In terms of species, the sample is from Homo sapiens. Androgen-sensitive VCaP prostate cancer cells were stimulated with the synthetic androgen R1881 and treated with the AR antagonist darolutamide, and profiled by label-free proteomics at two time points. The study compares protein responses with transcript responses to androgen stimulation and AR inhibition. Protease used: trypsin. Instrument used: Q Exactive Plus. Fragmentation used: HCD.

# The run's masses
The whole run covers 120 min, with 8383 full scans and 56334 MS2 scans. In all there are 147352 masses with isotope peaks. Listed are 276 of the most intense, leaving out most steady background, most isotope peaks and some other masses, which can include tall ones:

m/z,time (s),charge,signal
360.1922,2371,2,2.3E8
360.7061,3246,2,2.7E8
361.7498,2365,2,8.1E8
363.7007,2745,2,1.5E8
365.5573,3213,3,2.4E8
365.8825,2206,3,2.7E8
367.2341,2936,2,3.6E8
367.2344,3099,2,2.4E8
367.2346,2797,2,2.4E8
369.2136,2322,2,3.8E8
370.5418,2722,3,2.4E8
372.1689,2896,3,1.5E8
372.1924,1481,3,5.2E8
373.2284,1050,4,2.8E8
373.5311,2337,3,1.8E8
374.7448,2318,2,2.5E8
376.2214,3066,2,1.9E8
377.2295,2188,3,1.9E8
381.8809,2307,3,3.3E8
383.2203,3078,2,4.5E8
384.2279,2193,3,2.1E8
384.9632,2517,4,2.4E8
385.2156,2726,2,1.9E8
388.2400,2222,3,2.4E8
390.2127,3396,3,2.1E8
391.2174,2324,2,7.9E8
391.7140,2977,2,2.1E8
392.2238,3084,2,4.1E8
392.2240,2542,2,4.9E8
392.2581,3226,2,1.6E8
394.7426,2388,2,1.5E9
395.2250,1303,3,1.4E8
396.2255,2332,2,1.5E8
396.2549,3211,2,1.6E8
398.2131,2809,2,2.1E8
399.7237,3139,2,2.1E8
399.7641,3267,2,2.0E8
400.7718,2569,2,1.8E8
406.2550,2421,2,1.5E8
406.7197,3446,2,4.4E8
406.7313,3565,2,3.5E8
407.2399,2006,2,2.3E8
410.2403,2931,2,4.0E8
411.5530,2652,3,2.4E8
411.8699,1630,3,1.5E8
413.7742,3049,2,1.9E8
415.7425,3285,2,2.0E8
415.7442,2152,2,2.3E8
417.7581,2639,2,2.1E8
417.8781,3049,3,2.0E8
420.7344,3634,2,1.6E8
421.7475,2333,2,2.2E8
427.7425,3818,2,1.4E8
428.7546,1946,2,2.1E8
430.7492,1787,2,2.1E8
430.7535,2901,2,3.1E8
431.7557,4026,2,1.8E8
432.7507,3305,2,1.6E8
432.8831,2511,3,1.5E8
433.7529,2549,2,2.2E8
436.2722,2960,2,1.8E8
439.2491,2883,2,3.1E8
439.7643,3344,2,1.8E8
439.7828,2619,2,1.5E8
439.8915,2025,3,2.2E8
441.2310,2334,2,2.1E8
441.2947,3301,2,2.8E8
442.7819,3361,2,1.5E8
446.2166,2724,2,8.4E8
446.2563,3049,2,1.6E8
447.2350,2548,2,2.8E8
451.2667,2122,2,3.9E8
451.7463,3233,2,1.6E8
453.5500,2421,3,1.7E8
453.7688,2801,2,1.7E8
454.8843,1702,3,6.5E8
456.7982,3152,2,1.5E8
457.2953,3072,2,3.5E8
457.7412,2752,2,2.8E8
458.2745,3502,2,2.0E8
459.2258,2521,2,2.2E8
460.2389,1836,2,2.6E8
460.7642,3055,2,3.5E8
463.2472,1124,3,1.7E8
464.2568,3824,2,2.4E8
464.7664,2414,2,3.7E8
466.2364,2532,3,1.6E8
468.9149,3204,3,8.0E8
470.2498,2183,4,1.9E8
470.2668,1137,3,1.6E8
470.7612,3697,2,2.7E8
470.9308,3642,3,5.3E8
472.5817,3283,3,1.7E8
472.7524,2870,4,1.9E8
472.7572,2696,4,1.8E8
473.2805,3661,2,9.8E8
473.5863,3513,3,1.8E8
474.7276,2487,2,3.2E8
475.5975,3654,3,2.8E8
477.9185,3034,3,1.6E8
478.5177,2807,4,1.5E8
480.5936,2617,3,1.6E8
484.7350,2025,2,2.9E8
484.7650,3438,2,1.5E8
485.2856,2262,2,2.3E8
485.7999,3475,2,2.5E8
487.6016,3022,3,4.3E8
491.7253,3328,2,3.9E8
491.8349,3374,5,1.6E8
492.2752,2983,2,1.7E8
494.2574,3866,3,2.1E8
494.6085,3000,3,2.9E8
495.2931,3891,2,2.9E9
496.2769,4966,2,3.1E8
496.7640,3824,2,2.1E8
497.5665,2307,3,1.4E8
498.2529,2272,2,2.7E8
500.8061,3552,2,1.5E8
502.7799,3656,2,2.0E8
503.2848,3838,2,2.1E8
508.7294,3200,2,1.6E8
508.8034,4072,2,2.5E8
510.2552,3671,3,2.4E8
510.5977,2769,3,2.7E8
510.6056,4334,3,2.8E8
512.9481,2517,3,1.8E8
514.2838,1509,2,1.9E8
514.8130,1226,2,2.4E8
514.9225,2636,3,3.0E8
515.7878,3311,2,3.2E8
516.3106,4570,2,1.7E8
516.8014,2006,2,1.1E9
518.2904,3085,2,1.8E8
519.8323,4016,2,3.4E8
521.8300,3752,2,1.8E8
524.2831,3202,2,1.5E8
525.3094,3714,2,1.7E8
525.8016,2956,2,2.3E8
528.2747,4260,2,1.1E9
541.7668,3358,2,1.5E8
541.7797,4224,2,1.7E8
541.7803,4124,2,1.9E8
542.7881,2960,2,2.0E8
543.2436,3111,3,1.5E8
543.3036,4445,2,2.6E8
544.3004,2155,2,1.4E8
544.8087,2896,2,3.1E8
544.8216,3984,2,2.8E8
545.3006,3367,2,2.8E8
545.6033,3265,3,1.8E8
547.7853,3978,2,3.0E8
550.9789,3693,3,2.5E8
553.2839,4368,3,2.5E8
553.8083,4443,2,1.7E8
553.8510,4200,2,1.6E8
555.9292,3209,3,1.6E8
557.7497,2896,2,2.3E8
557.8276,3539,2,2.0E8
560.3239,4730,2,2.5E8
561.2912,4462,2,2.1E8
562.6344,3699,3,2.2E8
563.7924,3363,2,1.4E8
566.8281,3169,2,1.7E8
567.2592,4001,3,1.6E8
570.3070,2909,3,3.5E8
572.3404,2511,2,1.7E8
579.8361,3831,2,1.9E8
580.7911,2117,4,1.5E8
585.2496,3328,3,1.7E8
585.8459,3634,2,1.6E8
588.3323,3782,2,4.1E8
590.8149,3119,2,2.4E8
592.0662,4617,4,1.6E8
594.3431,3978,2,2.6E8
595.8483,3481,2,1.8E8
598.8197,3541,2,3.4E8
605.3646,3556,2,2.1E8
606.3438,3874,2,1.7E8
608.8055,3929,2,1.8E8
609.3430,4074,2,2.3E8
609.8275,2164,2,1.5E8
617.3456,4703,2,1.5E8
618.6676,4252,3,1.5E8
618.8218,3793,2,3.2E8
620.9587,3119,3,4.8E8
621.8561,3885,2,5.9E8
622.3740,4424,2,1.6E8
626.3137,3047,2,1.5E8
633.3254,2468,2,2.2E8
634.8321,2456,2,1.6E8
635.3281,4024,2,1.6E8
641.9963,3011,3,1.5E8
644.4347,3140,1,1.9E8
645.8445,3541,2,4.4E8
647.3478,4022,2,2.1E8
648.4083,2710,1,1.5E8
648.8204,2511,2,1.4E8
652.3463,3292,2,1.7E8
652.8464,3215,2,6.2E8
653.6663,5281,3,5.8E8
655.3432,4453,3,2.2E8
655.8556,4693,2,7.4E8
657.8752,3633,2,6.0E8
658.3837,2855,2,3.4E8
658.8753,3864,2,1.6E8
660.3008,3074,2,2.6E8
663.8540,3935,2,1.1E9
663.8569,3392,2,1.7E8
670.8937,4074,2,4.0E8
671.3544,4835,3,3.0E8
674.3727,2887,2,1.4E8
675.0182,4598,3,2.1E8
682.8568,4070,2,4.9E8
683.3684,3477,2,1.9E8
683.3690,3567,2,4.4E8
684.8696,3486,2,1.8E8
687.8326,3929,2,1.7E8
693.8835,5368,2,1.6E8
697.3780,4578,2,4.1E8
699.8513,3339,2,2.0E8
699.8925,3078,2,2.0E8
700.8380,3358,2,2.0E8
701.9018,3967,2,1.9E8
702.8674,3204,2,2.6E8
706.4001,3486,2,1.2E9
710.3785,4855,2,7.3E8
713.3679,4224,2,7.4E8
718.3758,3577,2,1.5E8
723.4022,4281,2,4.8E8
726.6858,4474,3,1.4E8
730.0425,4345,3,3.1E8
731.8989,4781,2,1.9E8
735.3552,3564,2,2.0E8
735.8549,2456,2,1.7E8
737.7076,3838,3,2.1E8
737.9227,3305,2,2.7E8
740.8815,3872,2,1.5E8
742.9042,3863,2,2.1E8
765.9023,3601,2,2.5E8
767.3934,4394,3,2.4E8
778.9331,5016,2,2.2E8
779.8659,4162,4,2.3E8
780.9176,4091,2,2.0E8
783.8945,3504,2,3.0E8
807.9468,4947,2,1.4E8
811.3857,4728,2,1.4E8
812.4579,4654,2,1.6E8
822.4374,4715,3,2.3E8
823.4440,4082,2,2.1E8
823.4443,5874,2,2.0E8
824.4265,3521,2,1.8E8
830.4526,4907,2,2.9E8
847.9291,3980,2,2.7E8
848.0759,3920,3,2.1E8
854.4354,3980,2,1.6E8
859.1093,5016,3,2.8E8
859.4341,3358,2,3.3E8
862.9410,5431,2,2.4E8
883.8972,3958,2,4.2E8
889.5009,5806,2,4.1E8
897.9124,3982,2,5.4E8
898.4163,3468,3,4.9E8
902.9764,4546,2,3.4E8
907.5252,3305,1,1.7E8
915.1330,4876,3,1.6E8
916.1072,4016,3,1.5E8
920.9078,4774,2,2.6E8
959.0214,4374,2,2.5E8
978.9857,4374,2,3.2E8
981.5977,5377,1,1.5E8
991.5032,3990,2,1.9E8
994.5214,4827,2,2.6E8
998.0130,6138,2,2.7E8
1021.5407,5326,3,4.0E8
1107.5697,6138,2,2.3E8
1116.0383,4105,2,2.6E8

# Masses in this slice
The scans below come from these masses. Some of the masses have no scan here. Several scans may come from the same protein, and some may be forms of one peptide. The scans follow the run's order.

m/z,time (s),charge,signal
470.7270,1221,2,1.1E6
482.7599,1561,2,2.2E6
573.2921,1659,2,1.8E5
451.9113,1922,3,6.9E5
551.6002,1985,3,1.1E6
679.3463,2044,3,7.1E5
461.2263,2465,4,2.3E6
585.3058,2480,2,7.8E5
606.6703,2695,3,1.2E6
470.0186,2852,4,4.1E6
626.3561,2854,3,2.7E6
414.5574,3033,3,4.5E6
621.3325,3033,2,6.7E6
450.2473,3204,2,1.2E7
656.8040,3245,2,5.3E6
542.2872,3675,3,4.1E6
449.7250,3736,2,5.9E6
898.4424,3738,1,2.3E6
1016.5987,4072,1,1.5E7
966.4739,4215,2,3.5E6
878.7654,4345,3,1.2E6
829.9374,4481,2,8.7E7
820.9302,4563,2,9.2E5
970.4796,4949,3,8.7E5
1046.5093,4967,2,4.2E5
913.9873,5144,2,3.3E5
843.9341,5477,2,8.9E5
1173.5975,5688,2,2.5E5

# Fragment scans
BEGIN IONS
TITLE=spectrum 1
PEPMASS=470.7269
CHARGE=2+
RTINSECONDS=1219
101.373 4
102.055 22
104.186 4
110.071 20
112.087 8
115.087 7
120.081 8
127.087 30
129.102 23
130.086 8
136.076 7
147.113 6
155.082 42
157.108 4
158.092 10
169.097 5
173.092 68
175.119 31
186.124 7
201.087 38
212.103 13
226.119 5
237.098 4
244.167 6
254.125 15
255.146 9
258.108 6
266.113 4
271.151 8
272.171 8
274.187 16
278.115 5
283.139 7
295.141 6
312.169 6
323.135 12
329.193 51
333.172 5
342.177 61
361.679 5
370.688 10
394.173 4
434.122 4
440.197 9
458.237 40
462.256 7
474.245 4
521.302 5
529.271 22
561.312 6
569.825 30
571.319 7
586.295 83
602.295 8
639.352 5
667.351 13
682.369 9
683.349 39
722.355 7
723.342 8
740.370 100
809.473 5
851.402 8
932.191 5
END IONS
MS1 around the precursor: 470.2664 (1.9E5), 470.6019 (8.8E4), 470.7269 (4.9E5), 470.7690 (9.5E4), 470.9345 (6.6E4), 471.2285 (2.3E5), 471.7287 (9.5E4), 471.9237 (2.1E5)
What each peak is: 175.12 = y1 +R | 272.17 = y2 +P | 329.19 = y3 +G | 458.24 = y4 +E | 529.27 = y5 +A | 586.30 = y6 +G | 683.35 = y7 +P | 342.18 = y7++ | 740.37 = y8 +G | 370.69 = y8++ | 201.09 = b2 +AE | 258.11 = b3 +G | 157.11 = y1-H2O | 158.09 = y1-NH3 | 255.15 = y2-NH3 | 312.17 = y3-NH3 | 333.17 = y7-H2O++ | 722.36 = y8-H2O | 723.34 = y8-NH3 | 361.68 = y8-H2O++ | 851.40 = y9-H2O | 394.17 = b5-H2O | 173.09 = a2 | 127.09 = internal GP-CO | 155.08 = internal GP | 212.10 = internal GPG | 226.12 = internal PGA | 283.14 = internal GPGA | 102.06 = Imm-E | 112.09 = Imm-R-NH3
Candidates, best first:
1. AEGPGAEGPR, 99%
Source protein: Transcription intermediary factor 1-beta (TRIM28, Q13263)

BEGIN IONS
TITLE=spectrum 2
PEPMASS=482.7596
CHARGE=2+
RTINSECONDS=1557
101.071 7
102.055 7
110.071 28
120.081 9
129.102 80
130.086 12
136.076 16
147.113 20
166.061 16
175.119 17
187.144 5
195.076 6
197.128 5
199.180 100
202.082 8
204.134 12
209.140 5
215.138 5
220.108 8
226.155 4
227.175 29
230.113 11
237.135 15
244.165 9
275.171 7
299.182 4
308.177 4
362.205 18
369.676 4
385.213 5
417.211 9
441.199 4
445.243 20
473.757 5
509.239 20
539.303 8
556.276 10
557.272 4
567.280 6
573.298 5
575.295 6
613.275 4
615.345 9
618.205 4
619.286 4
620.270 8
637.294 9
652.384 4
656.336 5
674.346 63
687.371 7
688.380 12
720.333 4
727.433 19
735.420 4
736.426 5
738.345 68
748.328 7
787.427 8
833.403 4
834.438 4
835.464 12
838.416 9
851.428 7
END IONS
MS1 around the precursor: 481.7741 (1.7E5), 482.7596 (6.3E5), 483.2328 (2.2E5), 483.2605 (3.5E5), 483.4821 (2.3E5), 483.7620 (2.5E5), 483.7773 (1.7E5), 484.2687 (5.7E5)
What each peak is: 147.11 = y1 +K | 204.13 = y2 +G | 275.17 = y3 +A | 362.21 = y4 +S | 509.24 = y5 +M[+15.9949] | 637.29 = y6 +Q | 738.35 = y7 +T | 369.68 = y7++ | 851.43 = y8 +L | 227.18 = b2 +LL | 129.10 = y1-H2O | 130.09 = y1-NH3 | 445.24 = y5-CH4SO | 573.30 = y6-CH4SO | 619.29 = y6-H2O | 620.27 = y6-NH3 | 674.35 = y7-CH4SO | 720.33 = y7-H2O | 787.43 = y8-CH4SO | 417.21 = y8-H2O++ | 199.18 = a2 | 473.76 = parent-H2O++ | 101.07 = Imm-Q
Candidates, best first:
1. LLTQM[+15.9949]SAGK, 99%
Source protein: Trafficking protein particle complex subunit 6B (TRAPPC6B, Q86SZ2)

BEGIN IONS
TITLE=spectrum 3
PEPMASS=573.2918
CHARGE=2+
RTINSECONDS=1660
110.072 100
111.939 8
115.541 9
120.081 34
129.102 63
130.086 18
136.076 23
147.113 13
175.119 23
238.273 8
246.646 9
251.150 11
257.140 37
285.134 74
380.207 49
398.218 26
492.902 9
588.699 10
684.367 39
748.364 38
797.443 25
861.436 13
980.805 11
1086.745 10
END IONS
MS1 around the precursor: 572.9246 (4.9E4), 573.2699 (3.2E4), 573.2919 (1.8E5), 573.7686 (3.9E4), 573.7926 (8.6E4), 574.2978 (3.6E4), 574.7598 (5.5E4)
What each peak is: 147.11 = y1 +K | 748.36 = y7 | 285.13 = b2 +HF | 398.22 = b3 +I | 129.10 = y1-H2O | 130.09 = y1-NH3 | 684.37 = y7-CH4SO | 380.21 = b3-H2O | 257.14 = a2 | 110.07 = Imm-H | 120.08 = Imm-F
Candidates, best first:
1. HFIPQM[+15.9949]TAGK, 75%
Source protein: Long-chain specific acyl-CoA dehydrogenase, mitochondrial (ACADL, P28330), if the peptide is right

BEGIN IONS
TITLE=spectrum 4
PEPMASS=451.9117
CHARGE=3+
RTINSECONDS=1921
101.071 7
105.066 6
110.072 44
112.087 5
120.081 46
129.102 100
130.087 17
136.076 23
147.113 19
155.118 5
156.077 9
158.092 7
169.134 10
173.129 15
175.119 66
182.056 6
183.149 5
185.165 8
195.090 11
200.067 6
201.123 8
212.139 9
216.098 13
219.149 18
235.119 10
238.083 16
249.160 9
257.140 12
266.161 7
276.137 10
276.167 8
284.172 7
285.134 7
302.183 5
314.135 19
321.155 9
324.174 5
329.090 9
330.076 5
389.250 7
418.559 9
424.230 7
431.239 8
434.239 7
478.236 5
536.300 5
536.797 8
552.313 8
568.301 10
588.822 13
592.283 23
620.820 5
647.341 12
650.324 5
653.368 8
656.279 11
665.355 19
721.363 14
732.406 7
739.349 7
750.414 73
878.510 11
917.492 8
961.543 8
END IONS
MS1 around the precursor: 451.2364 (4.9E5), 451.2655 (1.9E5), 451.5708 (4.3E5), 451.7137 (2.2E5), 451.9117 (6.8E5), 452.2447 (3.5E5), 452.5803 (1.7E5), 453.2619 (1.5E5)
What each peak is: 175.12 = y1 +R | 276.17 = y2 +T | 389.25 = y3 +L | 552.31 = y4 +Y | 653.37 = y5 +T | 750.41 = y6 +P | 878.51 = y7 +K | 620.82 = y10++ +SQM[+15.9949] | 201.12 = b2 +LS | 158.09 = y1-NH3 | 732.41 = y6-H2O | 961.54 = y8-CH4SO | 568.30 = y9-H2O++ | 588.82 = y10-CH4SO++ | 173.13 = a2 | 101.07 = Imm-Q | 112.09 = Imm-R-NH3 | 136.08 = Imm-Y
Candidates, best first:
1. LSQM[+15.9949]KPTYLTR, 99%
Source protein: Kelch-like protein 11 (KLHL11, Q9NVR0)

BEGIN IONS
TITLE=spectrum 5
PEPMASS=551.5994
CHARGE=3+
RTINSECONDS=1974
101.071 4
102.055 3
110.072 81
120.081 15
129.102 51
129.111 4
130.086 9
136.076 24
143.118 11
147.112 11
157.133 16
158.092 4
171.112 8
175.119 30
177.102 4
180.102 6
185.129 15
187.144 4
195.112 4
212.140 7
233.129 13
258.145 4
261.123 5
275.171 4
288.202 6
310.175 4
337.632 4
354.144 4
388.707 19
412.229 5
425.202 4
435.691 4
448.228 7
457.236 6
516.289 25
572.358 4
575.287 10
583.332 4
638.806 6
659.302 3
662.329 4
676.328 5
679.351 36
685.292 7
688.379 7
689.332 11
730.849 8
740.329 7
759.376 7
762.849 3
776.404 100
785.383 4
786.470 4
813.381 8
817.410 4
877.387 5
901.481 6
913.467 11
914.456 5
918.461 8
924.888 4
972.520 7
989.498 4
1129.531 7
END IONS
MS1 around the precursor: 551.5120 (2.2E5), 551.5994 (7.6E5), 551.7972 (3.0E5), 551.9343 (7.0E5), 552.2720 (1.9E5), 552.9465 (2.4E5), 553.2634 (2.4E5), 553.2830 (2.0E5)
What each peak is: 175.12 = y1 +R | 288.20 = y2 +L | 516.29 = y4 +NN | 679.35 = y5 +Y | 776.40 = y6 +P | 388.71 = y6++ | 913.47 = y7 +H | 457.24 = y7++ | 1129.53 = y9 +SE | 638.81 = y10++ +F | 689.33 = y11++ +T | 762.85 = y12++ +M[+15.9949] | 740.33 = b6 | 877.39 = b7 +H | 158.09 = y1-NH3 | 662.33 = y5-NH3 | 759.38 = y6-NH3 | 730.85 = y12-CH4SO++ | 212.14 = b2-CH4SO | 676.33 = b6-CH4SO | 233.13 = internal PY-CO | 261.12 = internal PY | 354.14 = internal SEH | 102.06 = Imm-E | 110.07 = Imm-H | 120.08 = Imm-F | 136.08 = Imm-Y
Candidates, best first:
1. KM[+15.9949]TFSEHPYNNLR, 99%
Source protein: Cyclin-dependent kinase 11A (CDK11A, Q9UQ88) (or a close relative)

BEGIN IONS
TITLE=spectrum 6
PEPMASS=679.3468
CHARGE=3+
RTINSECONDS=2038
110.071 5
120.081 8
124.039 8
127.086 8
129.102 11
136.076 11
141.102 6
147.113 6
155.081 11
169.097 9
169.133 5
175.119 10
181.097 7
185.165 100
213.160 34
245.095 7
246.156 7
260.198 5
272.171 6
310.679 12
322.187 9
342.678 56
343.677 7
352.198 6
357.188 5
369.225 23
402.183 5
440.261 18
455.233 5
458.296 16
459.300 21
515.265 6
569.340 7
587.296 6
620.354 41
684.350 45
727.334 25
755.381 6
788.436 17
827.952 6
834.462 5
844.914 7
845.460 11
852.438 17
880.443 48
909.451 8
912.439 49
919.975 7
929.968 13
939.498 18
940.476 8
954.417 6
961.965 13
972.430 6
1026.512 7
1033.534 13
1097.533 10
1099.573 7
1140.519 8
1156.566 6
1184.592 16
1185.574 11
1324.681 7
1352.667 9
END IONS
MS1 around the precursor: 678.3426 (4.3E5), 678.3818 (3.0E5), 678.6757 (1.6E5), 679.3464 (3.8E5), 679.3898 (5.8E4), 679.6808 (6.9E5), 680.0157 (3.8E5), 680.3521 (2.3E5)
What each peak is: 175.12 = y1 +R | 272.17 = y2 +P | 369.23 = y3 +P | 440.26 = y4 +A | 587.30 = y5 +M[+15.9949] | 684.35 = y6 +P | 342.68 = y6++ | 755.38 = y7 +A | 852.44 = y8 +P | 909.45 = y9 +G | 455.23 = y9++ | 1097.53 = y11 +ST | 912.44 = y18++ | 961.97 = y19++ +V | 213.16 = b2 +IV | 569.34 = b5 +AER | 939.50 = b9 | 1026.51 = b10 +S | 1184.59 = b12 +TG | 1352.67 = b14 +PA | 352.20 = y3-NH3 | 620.35 = y6-CH4SO | 310.68 = y6-CH4SO++ | 788.44 = y8-CH4SO | 845.46 = y9-CH4SO | 1033.53 = y11-CH4SO | 880.44 = y18-CH4SO++ | 929.97 = y19-CH4SO++ | 185.17 = a2 | 1324.68 = a14 | 127.09 = internal PG-CO | 141.10 = internal PA-CO | 155.08 = internal PG | 169.10 = internal PA | 245.10 = internal PM[+15.9949] | 357.19 = internal AER
Candidates, best first:
1. IVAERPGTN[+0.9840]STGPAPM[+15.9949]APPR, 95%
Source protein: Transcription intermediary factor 1-beta (TRIM28, Q13263)

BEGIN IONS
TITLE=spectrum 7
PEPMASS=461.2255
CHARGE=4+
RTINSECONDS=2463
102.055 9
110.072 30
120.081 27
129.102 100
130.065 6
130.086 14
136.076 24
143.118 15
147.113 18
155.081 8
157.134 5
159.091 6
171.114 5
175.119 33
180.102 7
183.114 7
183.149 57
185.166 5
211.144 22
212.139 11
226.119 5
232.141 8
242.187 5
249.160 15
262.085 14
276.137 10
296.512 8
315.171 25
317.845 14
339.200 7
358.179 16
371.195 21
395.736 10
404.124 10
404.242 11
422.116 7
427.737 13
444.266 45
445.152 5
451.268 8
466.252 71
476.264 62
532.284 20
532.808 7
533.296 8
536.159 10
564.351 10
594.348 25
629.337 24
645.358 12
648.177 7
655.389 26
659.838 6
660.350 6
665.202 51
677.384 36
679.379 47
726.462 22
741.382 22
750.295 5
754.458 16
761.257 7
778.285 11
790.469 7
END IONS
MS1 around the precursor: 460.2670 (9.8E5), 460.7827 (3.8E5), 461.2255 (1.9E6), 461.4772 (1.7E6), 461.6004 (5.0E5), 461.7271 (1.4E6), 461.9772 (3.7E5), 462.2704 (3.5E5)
What each peak is: 175.12 = y1 +R | 232.14 = y2 +G | 466.25 = y4 +PH | 594.35 = y5 +K | 741.38 = y6 +M[+15.9949] | 371.20 = y6++ | 427.74 = y7++ +I | 476.26 = y8++ +P | 317.85 = y8+++ | 532.81 = y9++ +L | 262.09 = b2 +NM[+15.9949] | 422.12 = b3 +C[+57.0215] | 536.16 = b4 +N | 665.20 = b5 +E | 778.29 = b6 +L | 677.38 = y6-CH4SO | 790.47 = y7-CH4SO | 395.74 = y7-CH4SO++ | 444.27 = y8-CH4SO++ | 645.36 = y11-NH3++ | 648.18 = b5-NH3 | 761.26 = b6-NH3 | 750.30 = a6 | 358.18 = internal PIM[+15.9949] | 404.12 = internal C[+57.0215]NE | 102.06 = Imm-E | 110.07 = Imm-H
Candidates, best first:
1. NM[+15.9949]C[+57.0215]NELLPIM[+15.9949]KPHGR, 99%
Source protein: Carbonyl reductase [NADPH] 3 (CBR3, O75828)

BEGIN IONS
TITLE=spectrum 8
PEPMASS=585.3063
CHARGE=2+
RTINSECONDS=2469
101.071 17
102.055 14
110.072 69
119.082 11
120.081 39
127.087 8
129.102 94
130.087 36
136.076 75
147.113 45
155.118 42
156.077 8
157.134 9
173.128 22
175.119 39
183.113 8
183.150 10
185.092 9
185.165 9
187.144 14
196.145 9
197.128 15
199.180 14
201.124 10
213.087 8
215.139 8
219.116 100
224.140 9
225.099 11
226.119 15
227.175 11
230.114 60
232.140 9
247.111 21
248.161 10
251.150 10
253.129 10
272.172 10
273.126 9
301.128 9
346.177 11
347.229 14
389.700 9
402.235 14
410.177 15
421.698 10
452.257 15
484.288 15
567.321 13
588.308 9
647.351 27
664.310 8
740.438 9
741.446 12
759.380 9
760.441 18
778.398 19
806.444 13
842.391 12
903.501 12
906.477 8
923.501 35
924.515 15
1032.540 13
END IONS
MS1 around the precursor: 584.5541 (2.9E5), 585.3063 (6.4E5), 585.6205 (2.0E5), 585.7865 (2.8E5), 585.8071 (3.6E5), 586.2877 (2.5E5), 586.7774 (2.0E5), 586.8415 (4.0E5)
What each peak is: 147.11 = y1 +K | 347.23 = y3 +SL | 484.29 = y4 +H | 647.35 = y5 +Y | 760.44 = y6 +I | 923.50 = y7 +Y | 247.11 = b2 +M[+15.9949]V | 410.18 = b3 +Y | 129.10 = y1-H2O | 130.09 = y1-NH3 | 906.48 = y7-NH3 | 183.11 = b2-CH4SO | 346.18 = b3-CH4SO | 759.38 = b6-CH4SO | 219.12 = a2 | 110.07 = Imm-H | 136.08 = Imm-Y
Candidates, best first:
1. M[+15.9949]VYIYHSLK, 99%
Source protein: Ribosomal oxygenase 2 (RIOX2, Q8IUF8)

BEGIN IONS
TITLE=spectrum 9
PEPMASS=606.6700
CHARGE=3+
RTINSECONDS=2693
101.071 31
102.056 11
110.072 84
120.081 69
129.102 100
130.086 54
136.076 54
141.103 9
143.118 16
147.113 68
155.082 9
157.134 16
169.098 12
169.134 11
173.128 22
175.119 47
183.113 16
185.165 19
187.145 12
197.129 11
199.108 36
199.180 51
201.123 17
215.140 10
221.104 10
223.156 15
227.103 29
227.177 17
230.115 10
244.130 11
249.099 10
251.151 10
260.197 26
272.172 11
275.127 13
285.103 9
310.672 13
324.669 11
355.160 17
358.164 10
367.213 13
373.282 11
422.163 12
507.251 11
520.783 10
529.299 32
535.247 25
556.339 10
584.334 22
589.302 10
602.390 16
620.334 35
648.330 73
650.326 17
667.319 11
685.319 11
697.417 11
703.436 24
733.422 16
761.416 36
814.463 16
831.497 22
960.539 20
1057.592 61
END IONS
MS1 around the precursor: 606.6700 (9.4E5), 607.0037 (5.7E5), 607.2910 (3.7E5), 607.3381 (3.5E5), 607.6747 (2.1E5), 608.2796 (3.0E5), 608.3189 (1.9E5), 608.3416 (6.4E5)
What each peak is: 147.11 = y1 +K | 260.20 = y2 +L | 373.28 = y3 +L | 187.15 = y3++ | 602.39 = y5 +TQ | 703.44 = y6 +T | 831.50 = y7 +Q | 960.54 = y8 +E | 1057.59 = y9 +P | 529.30 = y9++ | 227.18 = b2 +IL | 648.33 = b5 +M[+15.9949]HH | 324.67 = b5++ | 761.42 = b6 +I | 129.10 = y1-H2O | 130.09 = y1-NH3 | 814.46 = y7-NH3 | 520.78 = y9-NH3++ | 584.33 = b5-CH4SO | 697.42 = b6-CH4SO | 650.33 = b11-H2O++ | 199.18 = a2 | 620.33 = a5 | 733.42 = a6 | 199.11 = internal PE-CO | 223.16 = internal HI-CO | 227.10 = internal PE | 230.12 = internal QT | 251.15 = internal HI | 275.13 = internal HH | 285.10 = internal M[+15.9949]H | 355.16 = internal PEQ | 422.16 = internal M[+15.9949]HH | 535.25 = internal LM[+15.9949]HH | 685.32 = internal PEQTTQ | 101.07 = Imm-Q | 102.06 = Imm-E | 110.07 = Imm-H
Candidates, best first:
1. ILM[+15.9949]HHIPEQTTQLLK, 99%
Source protein: Vacuolar protein sorting-associated protein 11 homolog (VPS11, Q9H270)

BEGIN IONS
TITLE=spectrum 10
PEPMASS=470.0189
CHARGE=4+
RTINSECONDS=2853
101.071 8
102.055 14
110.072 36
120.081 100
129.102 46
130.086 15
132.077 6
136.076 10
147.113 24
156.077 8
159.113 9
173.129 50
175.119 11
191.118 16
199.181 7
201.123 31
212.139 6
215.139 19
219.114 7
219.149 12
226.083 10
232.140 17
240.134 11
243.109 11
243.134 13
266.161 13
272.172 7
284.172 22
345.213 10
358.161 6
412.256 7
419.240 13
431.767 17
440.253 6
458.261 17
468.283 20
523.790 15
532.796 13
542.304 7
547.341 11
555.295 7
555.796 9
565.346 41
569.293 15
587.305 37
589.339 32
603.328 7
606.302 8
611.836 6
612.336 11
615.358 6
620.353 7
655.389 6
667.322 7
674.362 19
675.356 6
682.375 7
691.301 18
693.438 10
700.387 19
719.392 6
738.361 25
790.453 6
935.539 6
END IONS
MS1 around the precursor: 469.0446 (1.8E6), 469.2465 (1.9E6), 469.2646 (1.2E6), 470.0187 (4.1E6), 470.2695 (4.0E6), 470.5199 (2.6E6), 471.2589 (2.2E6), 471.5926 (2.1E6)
What each peak is: 147.11 = y1 +K | 284.17 = y2 +H | 565.35 = y5 +PAL | 693.44 = y6 +K | 935.54 = y8 +NQ | 532.80 = y9++ +E | 589.34 = y10++ +L | 458.26 = b4 | 587.31 = b5 +E | 700.39 = b6 +I | 129.10 = y1-H2O | 130.09 = y1-NH3 | 266.16 = y2-H2O | 523.79 = y9-H2O++ | 212.14 = b2-H2O | 440.25 = b4-H2O | 569.29 = b5-H2O | 682.38 = b6-H2O | 358.16 = internal LDE | 419.24 = internal PALH | 101.07 = Imm-Q | 102.06 = Imm-E | 110.07 = Imm-H
Candidates, best first:
1. KTLDEILENQKPALHK, 99%
Source protein: Utrophin (UTRN, P46939)

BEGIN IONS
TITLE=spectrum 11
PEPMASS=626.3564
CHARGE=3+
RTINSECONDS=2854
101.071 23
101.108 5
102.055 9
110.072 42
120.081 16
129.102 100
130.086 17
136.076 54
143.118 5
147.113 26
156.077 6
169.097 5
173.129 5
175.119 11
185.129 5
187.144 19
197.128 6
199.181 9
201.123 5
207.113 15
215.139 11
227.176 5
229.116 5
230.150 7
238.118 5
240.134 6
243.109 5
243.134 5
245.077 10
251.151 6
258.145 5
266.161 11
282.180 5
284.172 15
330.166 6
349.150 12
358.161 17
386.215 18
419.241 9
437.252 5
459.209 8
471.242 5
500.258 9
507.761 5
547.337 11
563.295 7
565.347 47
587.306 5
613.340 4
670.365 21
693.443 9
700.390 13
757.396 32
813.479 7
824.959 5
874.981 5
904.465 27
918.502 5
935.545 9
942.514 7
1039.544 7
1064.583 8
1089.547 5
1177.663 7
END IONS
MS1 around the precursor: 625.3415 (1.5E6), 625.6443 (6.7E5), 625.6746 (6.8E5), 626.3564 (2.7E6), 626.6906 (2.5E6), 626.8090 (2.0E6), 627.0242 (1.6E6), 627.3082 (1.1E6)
The same neutral mass as scan 10, at another charge and at about the same time. Recurring here: that scan's b5, b6, y1, y2, y5, y6 and y8.
What each peak is: 147.11 = y1 +K | 284.17 = y2 +H | 565.35 = y5 +PAL | 693.44 = y6 +K | 935.55 = y8 +NQ | 1064.58 = y9 +E | 1177.66 = y10 +L | 874.98 = y15++ | 230.15 = b2 +KT | 587.31 = b5 +LDE | 700.39 = b6 +I | 813.48 = b7 +L | 942.51 = b8 +E | 129.10 = y1-H2O | 130.09 = y1-NH3 | 266.16 = y2-H2O | 1039.54 = b9-NH3 | 101.11 = a1 | 282.18 = internal PAL | 330.17 = internal TLD | 358.16 = internal LDE | 419.24 = internal PALH | 459.21 = internal TLDE | 471.24 = internal LDEI | 101.07 = Imm-Q | 102.06 = Imm-E | 110.07 = Imm-H
Candidates, best first:
1. KTLDEILENQKPALHK, 99%
Source protein: Utrophin (UTRN, P46939)

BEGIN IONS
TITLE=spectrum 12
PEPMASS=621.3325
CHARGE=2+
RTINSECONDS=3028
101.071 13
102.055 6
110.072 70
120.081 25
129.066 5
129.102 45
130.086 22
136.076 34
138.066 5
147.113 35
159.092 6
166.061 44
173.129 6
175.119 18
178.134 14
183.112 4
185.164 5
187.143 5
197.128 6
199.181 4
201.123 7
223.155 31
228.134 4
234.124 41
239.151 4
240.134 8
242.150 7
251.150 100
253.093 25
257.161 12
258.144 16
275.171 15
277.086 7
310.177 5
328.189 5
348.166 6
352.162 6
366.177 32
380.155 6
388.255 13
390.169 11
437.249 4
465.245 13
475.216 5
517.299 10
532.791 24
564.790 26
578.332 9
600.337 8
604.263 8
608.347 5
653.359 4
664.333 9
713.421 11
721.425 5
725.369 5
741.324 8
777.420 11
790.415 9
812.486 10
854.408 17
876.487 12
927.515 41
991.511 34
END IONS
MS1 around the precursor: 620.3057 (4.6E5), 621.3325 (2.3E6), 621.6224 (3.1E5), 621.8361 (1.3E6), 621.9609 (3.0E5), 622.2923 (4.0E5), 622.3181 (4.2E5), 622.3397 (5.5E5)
What each peak is: 147.11 = y1 +K | 275.17 = y2 +Q | 388.26 = y3 +L | 517.30 = y4 +E | 664.33 = y5 +M[+15.9949] | 777.42 = y6 +L | 876.49 = y7 +V | 991.51 = y8 +D | 564.79 = y9++ +H | 251.15 = b2 +LH | 366.18 = b3 +D | 465.25 = b4 +V | 578.33 = b5 +L | 725.37 = b6 +M[+15.9949] | 854.41 = b7 +E | 129.10 = y1-H2O | 130.09 = y1-NH3 | 257.16 = y2-H2O | 258.14 = y2-NH3 | 600.34 = y5-CH4SO | 713.42 = y6-CH4SO | 812.49 = y7-CH4SO | 927.52 = y8-CH4SO | 532.79 = y9-CH4SO++ | 348.17 = b3-H2O | 790.42 = b7-CH4SO | 223.16 = a2 | 437.25 = a4 | 242.15 = internal LQ | 253.09 = internal HD | 277.09 = internal M[+15.9949]E | 328.19 = internal DVL | 352.16 = internal HDV | 390.17 = internal LM[+15.9949]E | 101.07 = Imm-Q | 102.06 = Imm-E | 110.07 = Imm-H
Candidates, best first:
1. LHDVLM[+15.9949]ELQK, 99%
Source protein: Utrophin (UTRN, P46939)

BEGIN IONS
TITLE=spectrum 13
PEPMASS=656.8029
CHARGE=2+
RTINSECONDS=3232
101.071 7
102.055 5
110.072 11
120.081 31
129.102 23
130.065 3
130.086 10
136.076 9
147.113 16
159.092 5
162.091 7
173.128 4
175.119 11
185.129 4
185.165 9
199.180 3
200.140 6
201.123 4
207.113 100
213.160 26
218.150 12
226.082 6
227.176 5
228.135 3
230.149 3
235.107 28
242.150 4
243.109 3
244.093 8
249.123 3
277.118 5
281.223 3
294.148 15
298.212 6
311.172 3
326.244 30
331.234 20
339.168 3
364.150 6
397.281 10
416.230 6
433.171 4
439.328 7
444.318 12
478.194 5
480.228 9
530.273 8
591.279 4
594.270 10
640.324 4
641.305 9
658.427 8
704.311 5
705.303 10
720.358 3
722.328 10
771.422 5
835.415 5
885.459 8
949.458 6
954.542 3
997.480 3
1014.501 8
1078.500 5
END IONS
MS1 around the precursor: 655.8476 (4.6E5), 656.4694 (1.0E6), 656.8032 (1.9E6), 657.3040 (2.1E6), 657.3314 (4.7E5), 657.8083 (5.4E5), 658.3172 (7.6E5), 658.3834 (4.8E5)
What each peak is: 147.11 = y1 +K | 294.15 = y2 +M[+15.9949] | 480.23 = y3 +W | 594.27 = y4 +N | 722.33 = y5 +Q | 835.42 = y6 +I | 949.46 = y7 +N | 1078.50 = y8 +E | 235.11 = b2 +SF | 364.15 = b3 +E | 478.19 = b4 +N | 591.28 = b5 +I | 129.10 = y1-H2O | 130.09 = y1-NH3 | 230.15 = y2-CH4SO | 277.12 = y2-NH3 | 416.23 = y3-CH4SO | 530.27 = y4-CH4SO | 705.30 = y5-NH3 | 885.46 = y7-CH4SO | 1014.50 = y8-CH4SO | 207.11 = a2 | 200.14 = internal NI-CO | 226.08 = internal EN-H2O | 228.14 = internal NI | 242.15 = internal IQ | 243.11 = internal QN | 244.09 = internal EN | 101.07 = Imm-Q | 102.06 = Imm-E | 120.08 = Imm-F | 159.09 = Imm-W
Candidates, best first:
1. SFENIQNWM[+15.9949]K, 99%
Source protein: Ras-related protein Rab-13 (RAB13, P51153)

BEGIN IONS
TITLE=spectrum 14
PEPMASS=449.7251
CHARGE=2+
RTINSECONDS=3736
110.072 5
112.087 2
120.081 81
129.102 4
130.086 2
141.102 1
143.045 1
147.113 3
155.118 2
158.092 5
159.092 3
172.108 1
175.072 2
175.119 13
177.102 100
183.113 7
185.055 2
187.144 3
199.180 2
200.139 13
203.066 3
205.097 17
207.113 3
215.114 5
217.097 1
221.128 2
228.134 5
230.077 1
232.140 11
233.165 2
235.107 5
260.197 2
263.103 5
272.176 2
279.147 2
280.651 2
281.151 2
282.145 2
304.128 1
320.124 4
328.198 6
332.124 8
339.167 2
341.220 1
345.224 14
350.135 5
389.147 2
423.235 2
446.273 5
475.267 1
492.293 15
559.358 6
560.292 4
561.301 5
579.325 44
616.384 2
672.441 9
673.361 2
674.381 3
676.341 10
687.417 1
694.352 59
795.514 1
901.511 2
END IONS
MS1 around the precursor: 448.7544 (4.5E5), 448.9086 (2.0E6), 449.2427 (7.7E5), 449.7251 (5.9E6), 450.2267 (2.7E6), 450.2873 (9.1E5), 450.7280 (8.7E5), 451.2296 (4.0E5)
What each peak is: 175.12 = y1 +R | 232.14 = y2 +G | 345.22 = y3 +L | 492.29 = y4 +F | 579.33 = y5 +S | 694.35 = y6 +D | 205.10 = b2 +GF | 320.12 = b3 +D | 158.09 = y1-NH3 | 215.11 = y2-NH3 | 328.20 = y3-NH3 | 475.27 = y4-NH3 | 676.34 = y6-H2O | 339.17 = y6-NH3++ | 389.15 = b4-H2O | 177.10 = a2 | 175.07 = internal DS-CO | 185.06 = internal DS-H2O | 203.07 = internal DS | 207.11 = internal SF-CO | 217.10 = internal SF-H2O | 235.11 = internal SF | 263.10 = internal FD | 332.12 = internal FDS-H2O | 350.14 = internal FDS | 112.09 = Imm-R-NH3 | 120.08 = Imm-F
Candidates, best first:
1. GFDSFLGR, 99%
Source protein: Utrophin (UTRN, P46939)

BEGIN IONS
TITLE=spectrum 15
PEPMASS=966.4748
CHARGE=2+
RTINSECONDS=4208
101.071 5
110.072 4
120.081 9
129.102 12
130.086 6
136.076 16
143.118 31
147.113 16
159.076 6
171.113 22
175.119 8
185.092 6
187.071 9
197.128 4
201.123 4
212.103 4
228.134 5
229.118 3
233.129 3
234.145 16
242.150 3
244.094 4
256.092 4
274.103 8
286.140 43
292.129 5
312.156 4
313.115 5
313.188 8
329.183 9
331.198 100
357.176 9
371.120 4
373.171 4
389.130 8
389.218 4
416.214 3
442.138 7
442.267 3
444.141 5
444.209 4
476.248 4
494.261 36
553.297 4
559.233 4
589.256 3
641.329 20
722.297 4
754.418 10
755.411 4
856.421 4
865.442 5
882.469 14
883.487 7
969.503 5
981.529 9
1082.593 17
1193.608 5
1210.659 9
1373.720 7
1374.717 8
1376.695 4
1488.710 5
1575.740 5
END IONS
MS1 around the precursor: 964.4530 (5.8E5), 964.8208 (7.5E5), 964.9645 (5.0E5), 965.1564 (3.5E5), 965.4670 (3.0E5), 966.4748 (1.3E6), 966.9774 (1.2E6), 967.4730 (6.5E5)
What each peak is: 147.11 = y1 +K | 234.15 = y2 +S | 331.20 = y3 +P | 494.26 = y4 +Y | 641.33 = y5 +F | 754.42 = y6 +I | 882.47 = y7 +Q | 981.53 = y8 +V | 1082.59 = y9 +T | 1210.66 = y10 +Q | 1373.72 = y11 +Y | 171.11 = b2 +GI | 286.14 = b3 +D | 357.18 = b4 +A | 444.21 = b5 +S | 559.23 = b6 +D | 722.30 = b7 +Y | 129.10 = y1-H2O | 130.09 = y1-NH3 | 313.19 = y3-H2O | 476.25 = y4-H2O | 865.44 = y7-NH3 | 1193.61 = y10-NH3 | 143.12 = a2 | 329.18 = a4 | 416.21 = a5 | 159.08 = internal AS | 185.09 = internal PS | 187.07 = internal DA | 201.12 = internal TV | 228.13 = internal VQ | 229.12 = internal ID | 242.15 = internal QI | 256.09 = internal DAS-H2O | 274.10 = internal DAS | 292.13 = internal YQ | 389.13 = internal DASD | 389.22 = internal QIF | 442.27 = internal TVQI | 101.07 = Imm-Q | 120.08 = Imm-F | 136.08 = Imm-Y | 1374.72 = y11 M+1
Candidates, best first:
1. GIDASDYQTVQIFYPSK, 99%
Source protein: Prolyl endopeptidase (PREP, P48147)

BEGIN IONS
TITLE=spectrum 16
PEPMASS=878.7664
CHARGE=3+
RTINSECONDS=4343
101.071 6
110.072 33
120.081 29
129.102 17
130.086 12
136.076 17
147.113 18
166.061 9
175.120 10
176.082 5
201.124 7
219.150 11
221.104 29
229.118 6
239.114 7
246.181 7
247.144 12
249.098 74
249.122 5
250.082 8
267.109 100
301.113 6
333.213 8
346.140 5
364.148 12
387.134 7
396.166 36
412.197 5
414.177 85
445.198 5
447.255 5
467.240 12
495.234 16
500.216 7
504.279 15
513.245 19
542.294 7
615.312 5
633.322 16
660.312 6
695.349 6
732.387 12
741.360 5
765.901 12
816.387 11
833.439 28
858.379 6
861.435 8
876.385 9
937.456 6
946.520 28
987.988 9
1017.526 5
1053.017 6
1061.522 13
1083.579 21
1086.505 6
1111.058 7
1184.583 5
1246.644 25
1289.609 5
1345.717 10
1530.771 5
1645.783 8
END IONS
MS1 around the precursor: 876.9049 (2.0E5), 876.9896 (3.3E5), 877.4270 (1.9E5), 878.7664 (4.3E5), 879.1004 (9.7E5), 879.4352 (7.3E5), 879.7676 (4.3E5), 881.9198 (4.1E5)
What each peak is: 147.11 = y1 +K | 246.18 = y2 +V | 333.21 = y3 +S | 447.26 = y4 +N | 504.28 = y5 +G | 633.32 = y6 +E | 732.39 = y7 +V | 833.44 = y8 +T | 946.52 = y9 +L | 1083.58 = y10 +H | 542.29 = y10++ | 1246.64 = y11 +Y | 1345.72 = y12 +V | 1530.77 = y14 +GQ | 765.90 = y14++ | 937.46 = y17++ +DID | 987.99 = y18++ +T | 1061.52 = y19++ +F | 1111.06 = y20++ +V | 1184.58 = y21++ +F | 267.11 = b2 +EH | 414.18 = b3 +F | 513.25 = b4 +V | 660.31 = b5 +F | 876.39 = b7 +TD | 495.23 = b8++ +I | 129.10 = y1-H2O | 130.09 = y1-NH3 | 615.31 = y6-H2O | 1053.02 = y19-NH3++ | 249.10 = b2-H2O | 396.17 = b3-H2O | 858.38 = b7-H2O | 1086.51 = b9-H2O | 239.11 = a2 | 201.12 = internal TV | 219.15 = internal FV-CO | 229.12 = internal DI | 247.14 = internal FV | 249.12 = internal FT | 301.11 = internal DGQ | 346.14 = internal FTD-H2O | 364.15 = internal FTD | 101.07 = Imm-Q | 110.07 = Imm-H | 120.08 = Imm-F | 136.08 = Imm-Y
Candidates, best first:
1. EHFVFTDIDGQVYHLTVEGNSVK, 99%
Source protein: WD repeat-containing protein 11 (WDR11, Q9BZH6)

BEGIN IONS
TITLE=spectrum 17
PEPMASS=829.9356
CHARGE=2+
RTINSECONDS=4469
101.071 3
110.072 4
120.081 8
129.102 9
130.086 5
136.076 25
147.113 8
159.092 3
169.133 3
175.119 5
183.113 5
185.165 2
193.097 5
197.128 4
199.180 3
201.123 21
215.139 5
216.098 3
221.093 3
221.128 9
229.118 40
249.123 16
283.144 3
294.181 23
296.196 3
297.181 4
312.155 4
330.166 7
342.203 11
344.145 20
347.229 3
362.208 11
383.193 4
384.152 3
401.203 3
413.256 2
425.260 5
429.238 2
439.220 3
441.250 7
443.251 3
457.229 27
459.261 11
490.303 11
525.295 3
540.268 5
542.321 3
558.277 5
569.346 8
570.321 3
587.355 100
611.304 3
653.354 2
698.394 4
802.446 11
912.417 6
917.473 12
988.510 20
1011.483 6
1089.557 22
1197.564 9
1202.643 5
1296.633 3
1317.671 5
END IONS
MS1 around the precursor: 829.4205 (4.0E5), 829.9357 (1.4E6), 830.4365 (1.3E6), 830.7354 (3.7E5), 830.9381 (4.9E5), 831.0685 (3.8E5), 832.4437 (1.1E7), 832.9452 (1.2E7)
What each peak is: 147.11 = y1 +K | 294.18 = y2 +F | 490.30 = y4 +PV | 587.36 = y5 +P | 802.45 = y7 +SQ | 917.47 = y8 +D | 988.51 = y9 +A | 1089.56 = y10 +T | 1202.64 = y11 +L | 1317.67 = y12 +D | 229.12 = b2 +LD | 342.20 = b3 +L | 457.23 = b4 +D | 129.10 = y1-H2O | 130.09 = y1-NH3 | 698.39 = y6-NH3 | 439.22 = b4-H2O | 653.35 = b6-H2O | 201.12 = a2 | 169.13 = internal PV-CO | 197.13 = internal PV | 215.14 = internal LT | 216.10 = internal SQ | 312.16 = internal DLT-H2O | 330.17 = internal DLT | 344.15 = internal DLD | 401.20 = internal DLTA | 441.25 = internal PPVF | 443.25 = internal LDLT | 101.07 = Imm-Q | 120.08 = Imm-F
Candidates, best first:
1. LDLDLTADSQPPVFK, 99%
Source protein: Transcription intermediary factor 1-beta (TRIM28, Q13263)

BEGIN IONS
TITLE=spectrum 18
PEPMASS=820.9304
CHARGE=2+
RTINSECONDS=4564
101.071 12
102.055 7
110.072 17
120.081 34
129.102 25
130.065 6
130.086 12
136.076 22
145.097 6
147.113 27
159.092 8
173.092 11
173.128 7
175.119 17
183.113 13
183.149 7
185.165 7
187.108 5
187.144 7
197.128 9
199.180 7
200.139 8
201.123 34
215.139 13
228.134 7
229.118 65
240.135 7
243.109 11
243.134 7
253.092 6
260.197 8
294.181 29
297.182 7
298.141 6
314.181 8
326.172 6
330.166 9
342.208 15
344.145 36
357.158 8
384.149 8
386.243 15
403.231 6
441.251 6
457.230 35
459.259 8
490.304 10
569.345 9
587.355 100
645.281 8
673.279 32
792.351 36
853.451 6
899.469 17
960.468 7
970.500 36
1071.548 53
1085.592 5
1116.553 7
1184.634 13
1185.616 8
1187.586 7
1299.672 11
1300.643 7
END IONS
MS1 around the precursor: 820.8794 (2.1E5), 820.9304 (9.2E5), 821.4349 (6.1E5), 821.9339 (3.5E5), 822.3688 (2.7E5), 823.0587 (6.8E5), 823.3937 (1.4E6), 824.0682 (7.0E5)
Against scan 17, the neutral mass is about 18.01 Da lighter. Recurring here: that scan's b2, b4, y1, y2, y4 and y5. Shifted by that mass: that scan's y8 to 899.47, y9 to 970.50, y10 to 1071.55, y11 to 1184.63, y12 to 1299.67.
What each peak is: 147.11 = y1 +K | 294.18 = y2 +F | 490.30 = y4 +PV | 587.36 = y5 +P | 899.47 = y8 +D[-18.0106]SQ | 970.50 = y9 +A | 1071.55 = y10 +T | 1184.63 = y11 +L | 1299.67 = y12 +D | 229.12 = b2 +LD | 457.23 = b4 +LD | 129.10 = y1-H2O | 130.09 = y1-NH3 | 201.12 = a2 | 145.10 = internal TA-CO | 173.09 = internal TA | 187.14 = internal LT-CO | 197.13 = internal PV | 215.14 = internal LT | 330.17 = internal DLT | 344.15 = internal DLD | 384.15 = internal AD[-18.0106]SQ | 441.25 = internal PPVF | 101.07 = Imm-Q | 120.08 = Imm-F
Candidates, best first:
1. LDLDLTAD[-18.0106]SQPPVFK, 75%
2. LDLDLTADS[-18.0106]QPPVFK, 10%
These differ only in where the modification sits.
Source protein: Transcription intermediary factor 1-beta (TRIM28, Q13263)

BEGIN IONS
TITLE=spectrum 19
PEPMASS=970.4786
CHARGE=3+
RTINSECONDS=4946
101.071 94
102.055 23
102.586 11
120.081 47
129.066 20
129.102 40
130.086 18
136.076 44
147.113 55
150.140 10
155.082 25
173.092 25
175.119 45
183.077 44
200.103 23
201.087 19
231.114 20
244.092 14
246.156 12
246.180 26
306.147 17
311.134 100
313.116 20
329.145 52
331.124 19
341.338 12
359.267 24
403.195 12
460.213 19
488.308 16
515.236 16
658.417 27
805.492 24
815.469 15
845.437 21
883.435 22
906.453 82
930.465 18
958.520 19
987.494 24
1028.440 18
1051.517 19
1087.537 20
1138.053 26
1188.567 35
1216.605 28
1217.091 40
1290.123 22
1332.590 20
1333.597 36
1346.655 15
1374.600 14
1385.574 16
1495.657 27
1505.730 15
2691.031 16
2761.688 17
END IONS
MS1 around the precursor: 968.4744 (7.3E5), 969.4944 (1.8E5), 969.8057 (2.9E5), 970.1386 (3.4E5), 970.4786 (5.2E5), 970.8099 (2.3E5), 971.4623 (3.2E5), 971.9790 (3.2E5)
What each peak is: 147.11 = y1 +K | 246.18 = y2 +V | 359.27 = y3 +I | 488.31 = y4 +E | 658.42 = y6 +GI | 805.49 = y7 +F | 930.47 = y15++ | 1051.52 = y17++ +EI | 1216.61 = y21++ | 1290.12 = y22++ +F | 201.09 = b2 +EA | 329.15 = b3 +Q | 129.10 = y1-H2O | 130.09 = y1-NH3 | 183.08 = b2-H2O | 311.13 = b3-H2O | 102.06 = a1 | 173.09 = a2 | 200.10 = internal AQ | 244.09 = internal QD | 306.15 = internal FGT | 101.07 = Imm-Q | 120.08 = Imm-F | 136.08 = Imm-Y
Candidates, best first:
1. EAQFGTTAEIYAYREEQDFGIEIVK at M+2, 70%
2. EAQFGTTAEIYAYREEQ[+0.9840]DFGIEIVK at M+1, 20%
The 1 Da shift has two readings: isotope or deamidation.
Source protein: Protein cereblon (CRBN, Q96SW2)

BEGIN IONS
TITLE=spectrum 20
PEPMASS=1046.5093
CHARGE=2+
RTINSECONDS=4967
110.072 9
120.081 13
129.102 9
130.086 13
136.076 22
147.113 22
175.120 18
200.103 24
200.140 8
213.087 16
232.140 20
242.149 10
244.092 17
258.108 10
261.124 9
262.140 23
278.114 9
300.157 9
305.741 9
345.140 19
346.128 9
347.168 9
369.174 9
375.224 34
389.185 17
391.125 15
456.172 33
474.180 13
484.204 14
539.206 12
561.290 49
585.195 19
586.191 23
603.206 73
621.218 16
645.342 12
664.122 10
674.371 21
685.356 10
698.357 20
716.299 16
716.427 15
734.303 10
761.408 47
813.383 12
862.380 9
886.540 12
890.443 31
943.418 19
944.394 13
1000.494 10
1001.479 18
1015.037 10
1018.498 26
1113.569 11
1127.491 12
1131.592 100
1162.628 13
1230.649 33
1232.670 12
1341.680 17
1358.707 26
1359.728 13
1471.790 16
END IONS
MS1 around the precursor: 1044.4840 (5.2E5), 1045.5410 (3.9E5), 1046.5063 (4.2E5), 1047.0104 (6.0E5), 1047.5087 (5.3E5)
What each peak is: 147.11 = y1 +K | 262.14 = y2 +D | 375.22 = y3 +L | 561.29 = y5 +GE | 674.37 = y6 +L | 761.41 = y7 +S | 890.44 = y8 +E | 1018.50 = y9 +Q | 1131.59 = y10 +L | 1230.65 = y11 +V | 1358.71 = y12 +Q | 1471.79 = y13 +L | 346.13 = b3 +ETD | 474.18 = b4 +Q | 621.22 = b5 +M[+15.9949] | 734.30 = b6 +L | 129.10 = y1-H2O | 130.09 = y1-NH3 | 1000.49 = y9-H2O | 1001.48 = y9-NH3 | 1113.57 = y10-H2O | 1341.68 = y12-NH3 | 213.09 = b2-H2O | 456.17 = b4-H2O | 603.21 = b5-H2O | 716.30 = b6-H2O | 943.42 = b8-H2O | 944.39 = b8-NH3 | 242.15 = internal LQ | 244.09 = internal DQ | 258.11 = internal QE | 300.16 = internal LGE | 345.14 = internal TDQ | 389.19 = internal QM[+15.9949]L | 391.13 = internal DQM[+15.9949]
Candidates, best first:
1. ETDQM[+15.9949]LQVLQESLGELDK, 99%
Source protein: Utrophin (UTRN, P46939)

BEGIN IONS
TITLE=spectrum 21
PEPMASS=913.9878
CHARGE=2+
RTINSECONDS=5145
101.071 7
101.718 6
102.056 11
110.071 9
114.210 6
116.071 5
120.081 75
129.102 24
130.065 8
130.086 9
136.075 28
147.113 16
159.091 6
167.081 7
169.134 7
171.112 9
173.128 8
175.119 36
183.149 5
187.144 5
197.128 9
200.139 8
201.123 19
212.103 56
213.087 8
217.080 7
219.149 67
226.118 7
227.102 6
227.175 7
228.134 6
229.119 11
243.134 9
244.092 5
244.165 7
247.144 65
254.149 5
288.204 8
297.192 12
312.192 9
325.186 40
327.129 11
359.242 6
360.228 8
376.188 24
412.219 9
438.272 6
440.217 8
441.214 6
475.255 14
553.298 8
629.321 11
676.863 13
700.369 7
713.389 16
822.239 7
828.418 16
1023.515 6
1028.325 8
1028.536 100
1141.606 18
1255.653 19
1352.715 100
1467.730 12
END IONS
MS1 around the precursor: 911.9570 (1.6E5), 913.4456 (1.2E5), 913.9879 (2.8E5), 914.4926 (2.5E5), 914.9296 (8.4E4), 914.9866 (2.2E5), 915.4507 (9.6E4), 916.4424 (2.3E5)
What each peak is: 175.12 = y1 +R | 288.20 = y2 +L | 359.24 = y3 +A | 713.39 = y7 | 828.42 = y8 +D | 1028.54 = y10 +LS | 1141.61 = y11 +I | 1255.65 = y12 +N | 1352.72 = y13 +P | 676.86 = y13++ | 1467.73 = y14 +D | 247.14 = b2 +VF | 360.23 = b3 +L | 475.26 = b4 +D | 219.15 = a2 | 171.11 = internal VA | 173.13 = internal LS-CO | 200.14 = internal NI-CO | 201.12 = internal LS | 212.10 = internal PN | 213.09 = internal DP | 227.18 = internal IL | 228.13 = internal NI | 229.12 = internal LD | 325.19 = internal PNI | 327.13 = internal DPN | 376.19 = internal FLD | 438.27 = internal PNIL | 440.22 = internal LDPN | 120.08 = Imm-F
Candidates, best first:
1. VFLDPNILSDD[-18.0106]GTVALR, 70%
2. VFLDPNILSDDGT[-18.0106]VALR, 10%
These differ only in where the modification sits.
Source protein: Prolyl endopeptidase (PREP, P48147)

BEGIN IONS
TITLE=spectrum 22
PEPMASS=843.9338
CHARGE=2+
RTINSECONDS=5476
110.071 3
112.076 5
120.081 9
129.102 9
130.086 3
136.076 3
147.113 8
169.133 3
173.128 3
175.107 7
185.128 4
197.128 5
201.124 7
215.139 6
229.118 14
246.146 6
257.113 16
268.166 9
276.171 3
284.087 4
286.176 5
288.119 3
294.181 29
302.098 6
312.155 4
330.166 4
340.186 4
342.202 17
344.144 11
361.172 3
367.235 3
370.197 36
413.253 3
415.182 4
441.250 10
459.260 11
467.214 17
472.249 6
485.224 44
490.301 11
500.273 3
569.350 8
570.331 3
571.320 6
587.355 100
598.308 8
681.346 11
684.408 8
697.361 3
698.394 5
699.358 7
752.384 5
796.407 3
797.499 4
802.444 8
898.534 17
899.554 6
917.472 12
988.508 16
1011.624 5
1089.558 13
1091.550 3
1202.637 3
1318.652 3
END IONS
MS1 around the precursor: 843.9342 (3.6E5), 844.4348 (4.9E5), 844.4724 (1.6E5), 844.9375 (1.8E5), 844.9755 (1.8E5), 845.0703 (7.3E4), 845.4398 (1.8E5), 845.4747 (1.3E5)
Against scan 17, the neutral mass is about 28.00 Da heavier. Recurring here: that scan's y2, y4, y5, y7, y8, y9, y10 and y11. Shifted by that mass: scan 17's b2 to 257.11, b3 to 370.20, b4 to 485.22.
What each peak is: 147.11 = y1 +K | 294.18 = y2 +F | 490.30 = y4 +PV | 587.36 = y5 +P | 802.44 = y7 +SQ | 917.47 = y8 +D | 988.51 = y9 +A | 1089.56 = y10 +T | 1202.64 = y11 +L | 257.11 = b2 +[+27.9949]-LD | 370.20 = b3 +L | 485.22 = b4 +D | 598.31 = b5 +L | 699.36 = b6 +T | 129.10 = y1-H2O | 130.09 = y1-NH3 | 276.17 = y2-H2O | 570.33 = y5-NH3 | 467.21 = b4-H2O | 681.35 = b6-H2O | 752.38 = b7-H2O | 229.12 = a2 | 342.20 = a3 | 169.13 = internal PV-CO | 197.13 = internal PV | 215.14 = internal LT | 268.17 = internal LTA-H2O | 286.18 = internal LTA | 288.12 = internal TAD | 312.16 = internal DLT-H2O | 330.17 = internal DLT | 344.14 = internal DLD | 441.25 = internal PPVF | 120.08 = Imm-F
Candidates, best first:
1. [+27.9949]-LDLDLTADSQPPVFK, 85%
Source protein: Transcription intermediary factor 1-beta (TRIM28, Q13263)

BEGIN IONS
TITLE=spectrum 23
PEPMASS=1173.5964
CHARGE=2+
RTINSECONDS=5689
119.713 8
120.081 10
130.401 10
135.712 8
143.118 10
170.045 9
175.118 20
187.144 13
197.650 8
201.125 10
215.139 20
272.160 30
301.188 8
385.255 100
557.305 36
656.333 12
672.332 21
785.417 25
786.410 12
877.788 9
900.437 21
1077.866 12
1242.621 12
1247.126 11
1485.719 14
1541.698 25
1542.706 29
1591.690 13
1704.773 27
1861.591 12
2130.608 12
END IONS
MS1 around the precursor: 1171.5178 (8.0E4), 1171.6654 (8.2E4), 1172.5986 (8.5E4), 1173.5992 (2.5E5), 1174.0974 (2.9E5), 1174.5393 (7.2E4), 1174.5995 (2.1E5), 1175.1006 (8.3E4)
What each peak is: 175.12 = y1 +R | 385.26 = y3 +PL | 557.31 = y5 +GD | 672.33 = y6 +D | 785.42 = y7 +L | 900.44 = y8 +D | 215.14 = b2 +TL | 272.16 = b3 +G | 187.14 = a2 | 201.13 = internal SL
Candidates, best first:
1. TLGLGSLYGENDLLDLDGDPLR, 90%
Source protein: Rho guanine nucleotide exchange factor 11 (ARHGEF11, O15085)

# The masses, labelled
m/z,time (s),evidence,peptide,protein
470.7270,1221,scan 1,AEGPGAEGPR,TRIM28
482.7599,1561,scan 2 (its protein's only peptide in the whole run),LLTQM[+15.9949]SAGK,TRAPPC6B (rests on one peptide)
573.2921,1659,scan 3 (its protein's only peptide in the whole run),HFIPQM[+15.9949]TAGK (uncertain),"ACADL, if the peptide is right (rests on one peptide)"
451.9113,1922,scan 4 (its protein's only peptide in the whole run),LSQM[+15.9949]KPTYLTR,KLHL11 (rests on one peptide)
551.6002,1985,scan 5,KM[+15.9949]TFSEHPYNNLR,CDK11A (or a close relative)
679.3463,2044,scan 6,IVAERPGTN[+0.9840]STGPAPM[+15.9949]APPR,TRIM28
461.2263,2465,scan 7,NM[+15.9949]C[+57.0215]NELLPIM[+15.9949]KPHGR,CBR3
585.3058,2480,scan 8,M[+15.9949]VYIYHSLK,RIOX2
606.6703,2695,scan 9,ILM[+15.9949]HHIPEQTTQLLK,VPS11
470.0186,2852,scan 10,KTLDEILENQKPALHK,UTRN
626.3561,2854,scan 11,KTLDEILENQKPALHK,UTRN
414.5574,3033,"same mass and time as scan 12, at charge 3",LHDVLM[+15.9949]ELQK,UTRN
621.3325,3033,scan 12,LHDVLM[+15.9949]ELQK,UTRN
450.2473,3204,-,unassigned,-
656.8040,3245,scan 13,SFENIQNWM[+15.9949]K,RAB13
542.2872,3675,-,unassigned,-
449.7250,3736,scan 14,GFDSFLGR,UTRN
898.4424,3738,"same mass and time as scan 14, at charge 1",GFDSFLGR,UTRN
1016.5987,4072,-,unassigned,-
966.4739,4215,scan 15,GIDASDYQTVQIFYPSK,PREP
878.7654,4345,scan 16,EHFVFTDIDGQVYHLTVEGNSVK,WDR11
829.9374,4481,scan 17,LDLDLTADSQPPVFK,TRIM28
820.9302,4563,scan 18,LDLDLTAD[-18.0106]SQPPVFK (site uncertain),TRIM28
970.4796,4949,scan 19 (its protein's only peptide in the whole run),EAQFGTTAEIYAYREEQDFGIEIVK at M+2 (uncertain),CRBN (rests on one peptide)
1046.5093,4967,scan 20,ETDQM[+15.9949]LQVLQESLGELDK,UTRN
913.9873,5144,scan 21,VFLDPNILSDD[-18.0106]GTVALR (site uncertain),PREP
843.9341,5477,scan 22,[+27.9949]-LDLDLTADSQPPVFK,TRIM28
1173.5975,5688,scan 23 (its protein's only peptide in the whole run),TLGLGSLYGENDLLDLDGDPLR,ARHGEF11 (rests on one peptide)

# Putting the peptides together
- Scans 1, 6, 17, 18 and 22: 3 peptides of Transcription intermediary factor 1-beta (TRIM28, Q13263). These scans cover residues 408-427, 493-507 and 582-591 of its 835 residues.
- Scans 10, 11, 12, 14 and 20: 4 peptides of Utrophin (UTRN, P46939). These scans cover residues 415-424, 878-885, 951-966 and 1341-1358 of its 3433 residues.
- Scans 15 and 21: 2 peptides of Prolyl endopeptidase (PREP, P48147). These scans cover residues 112-128 and 429-445 of its 710 residues.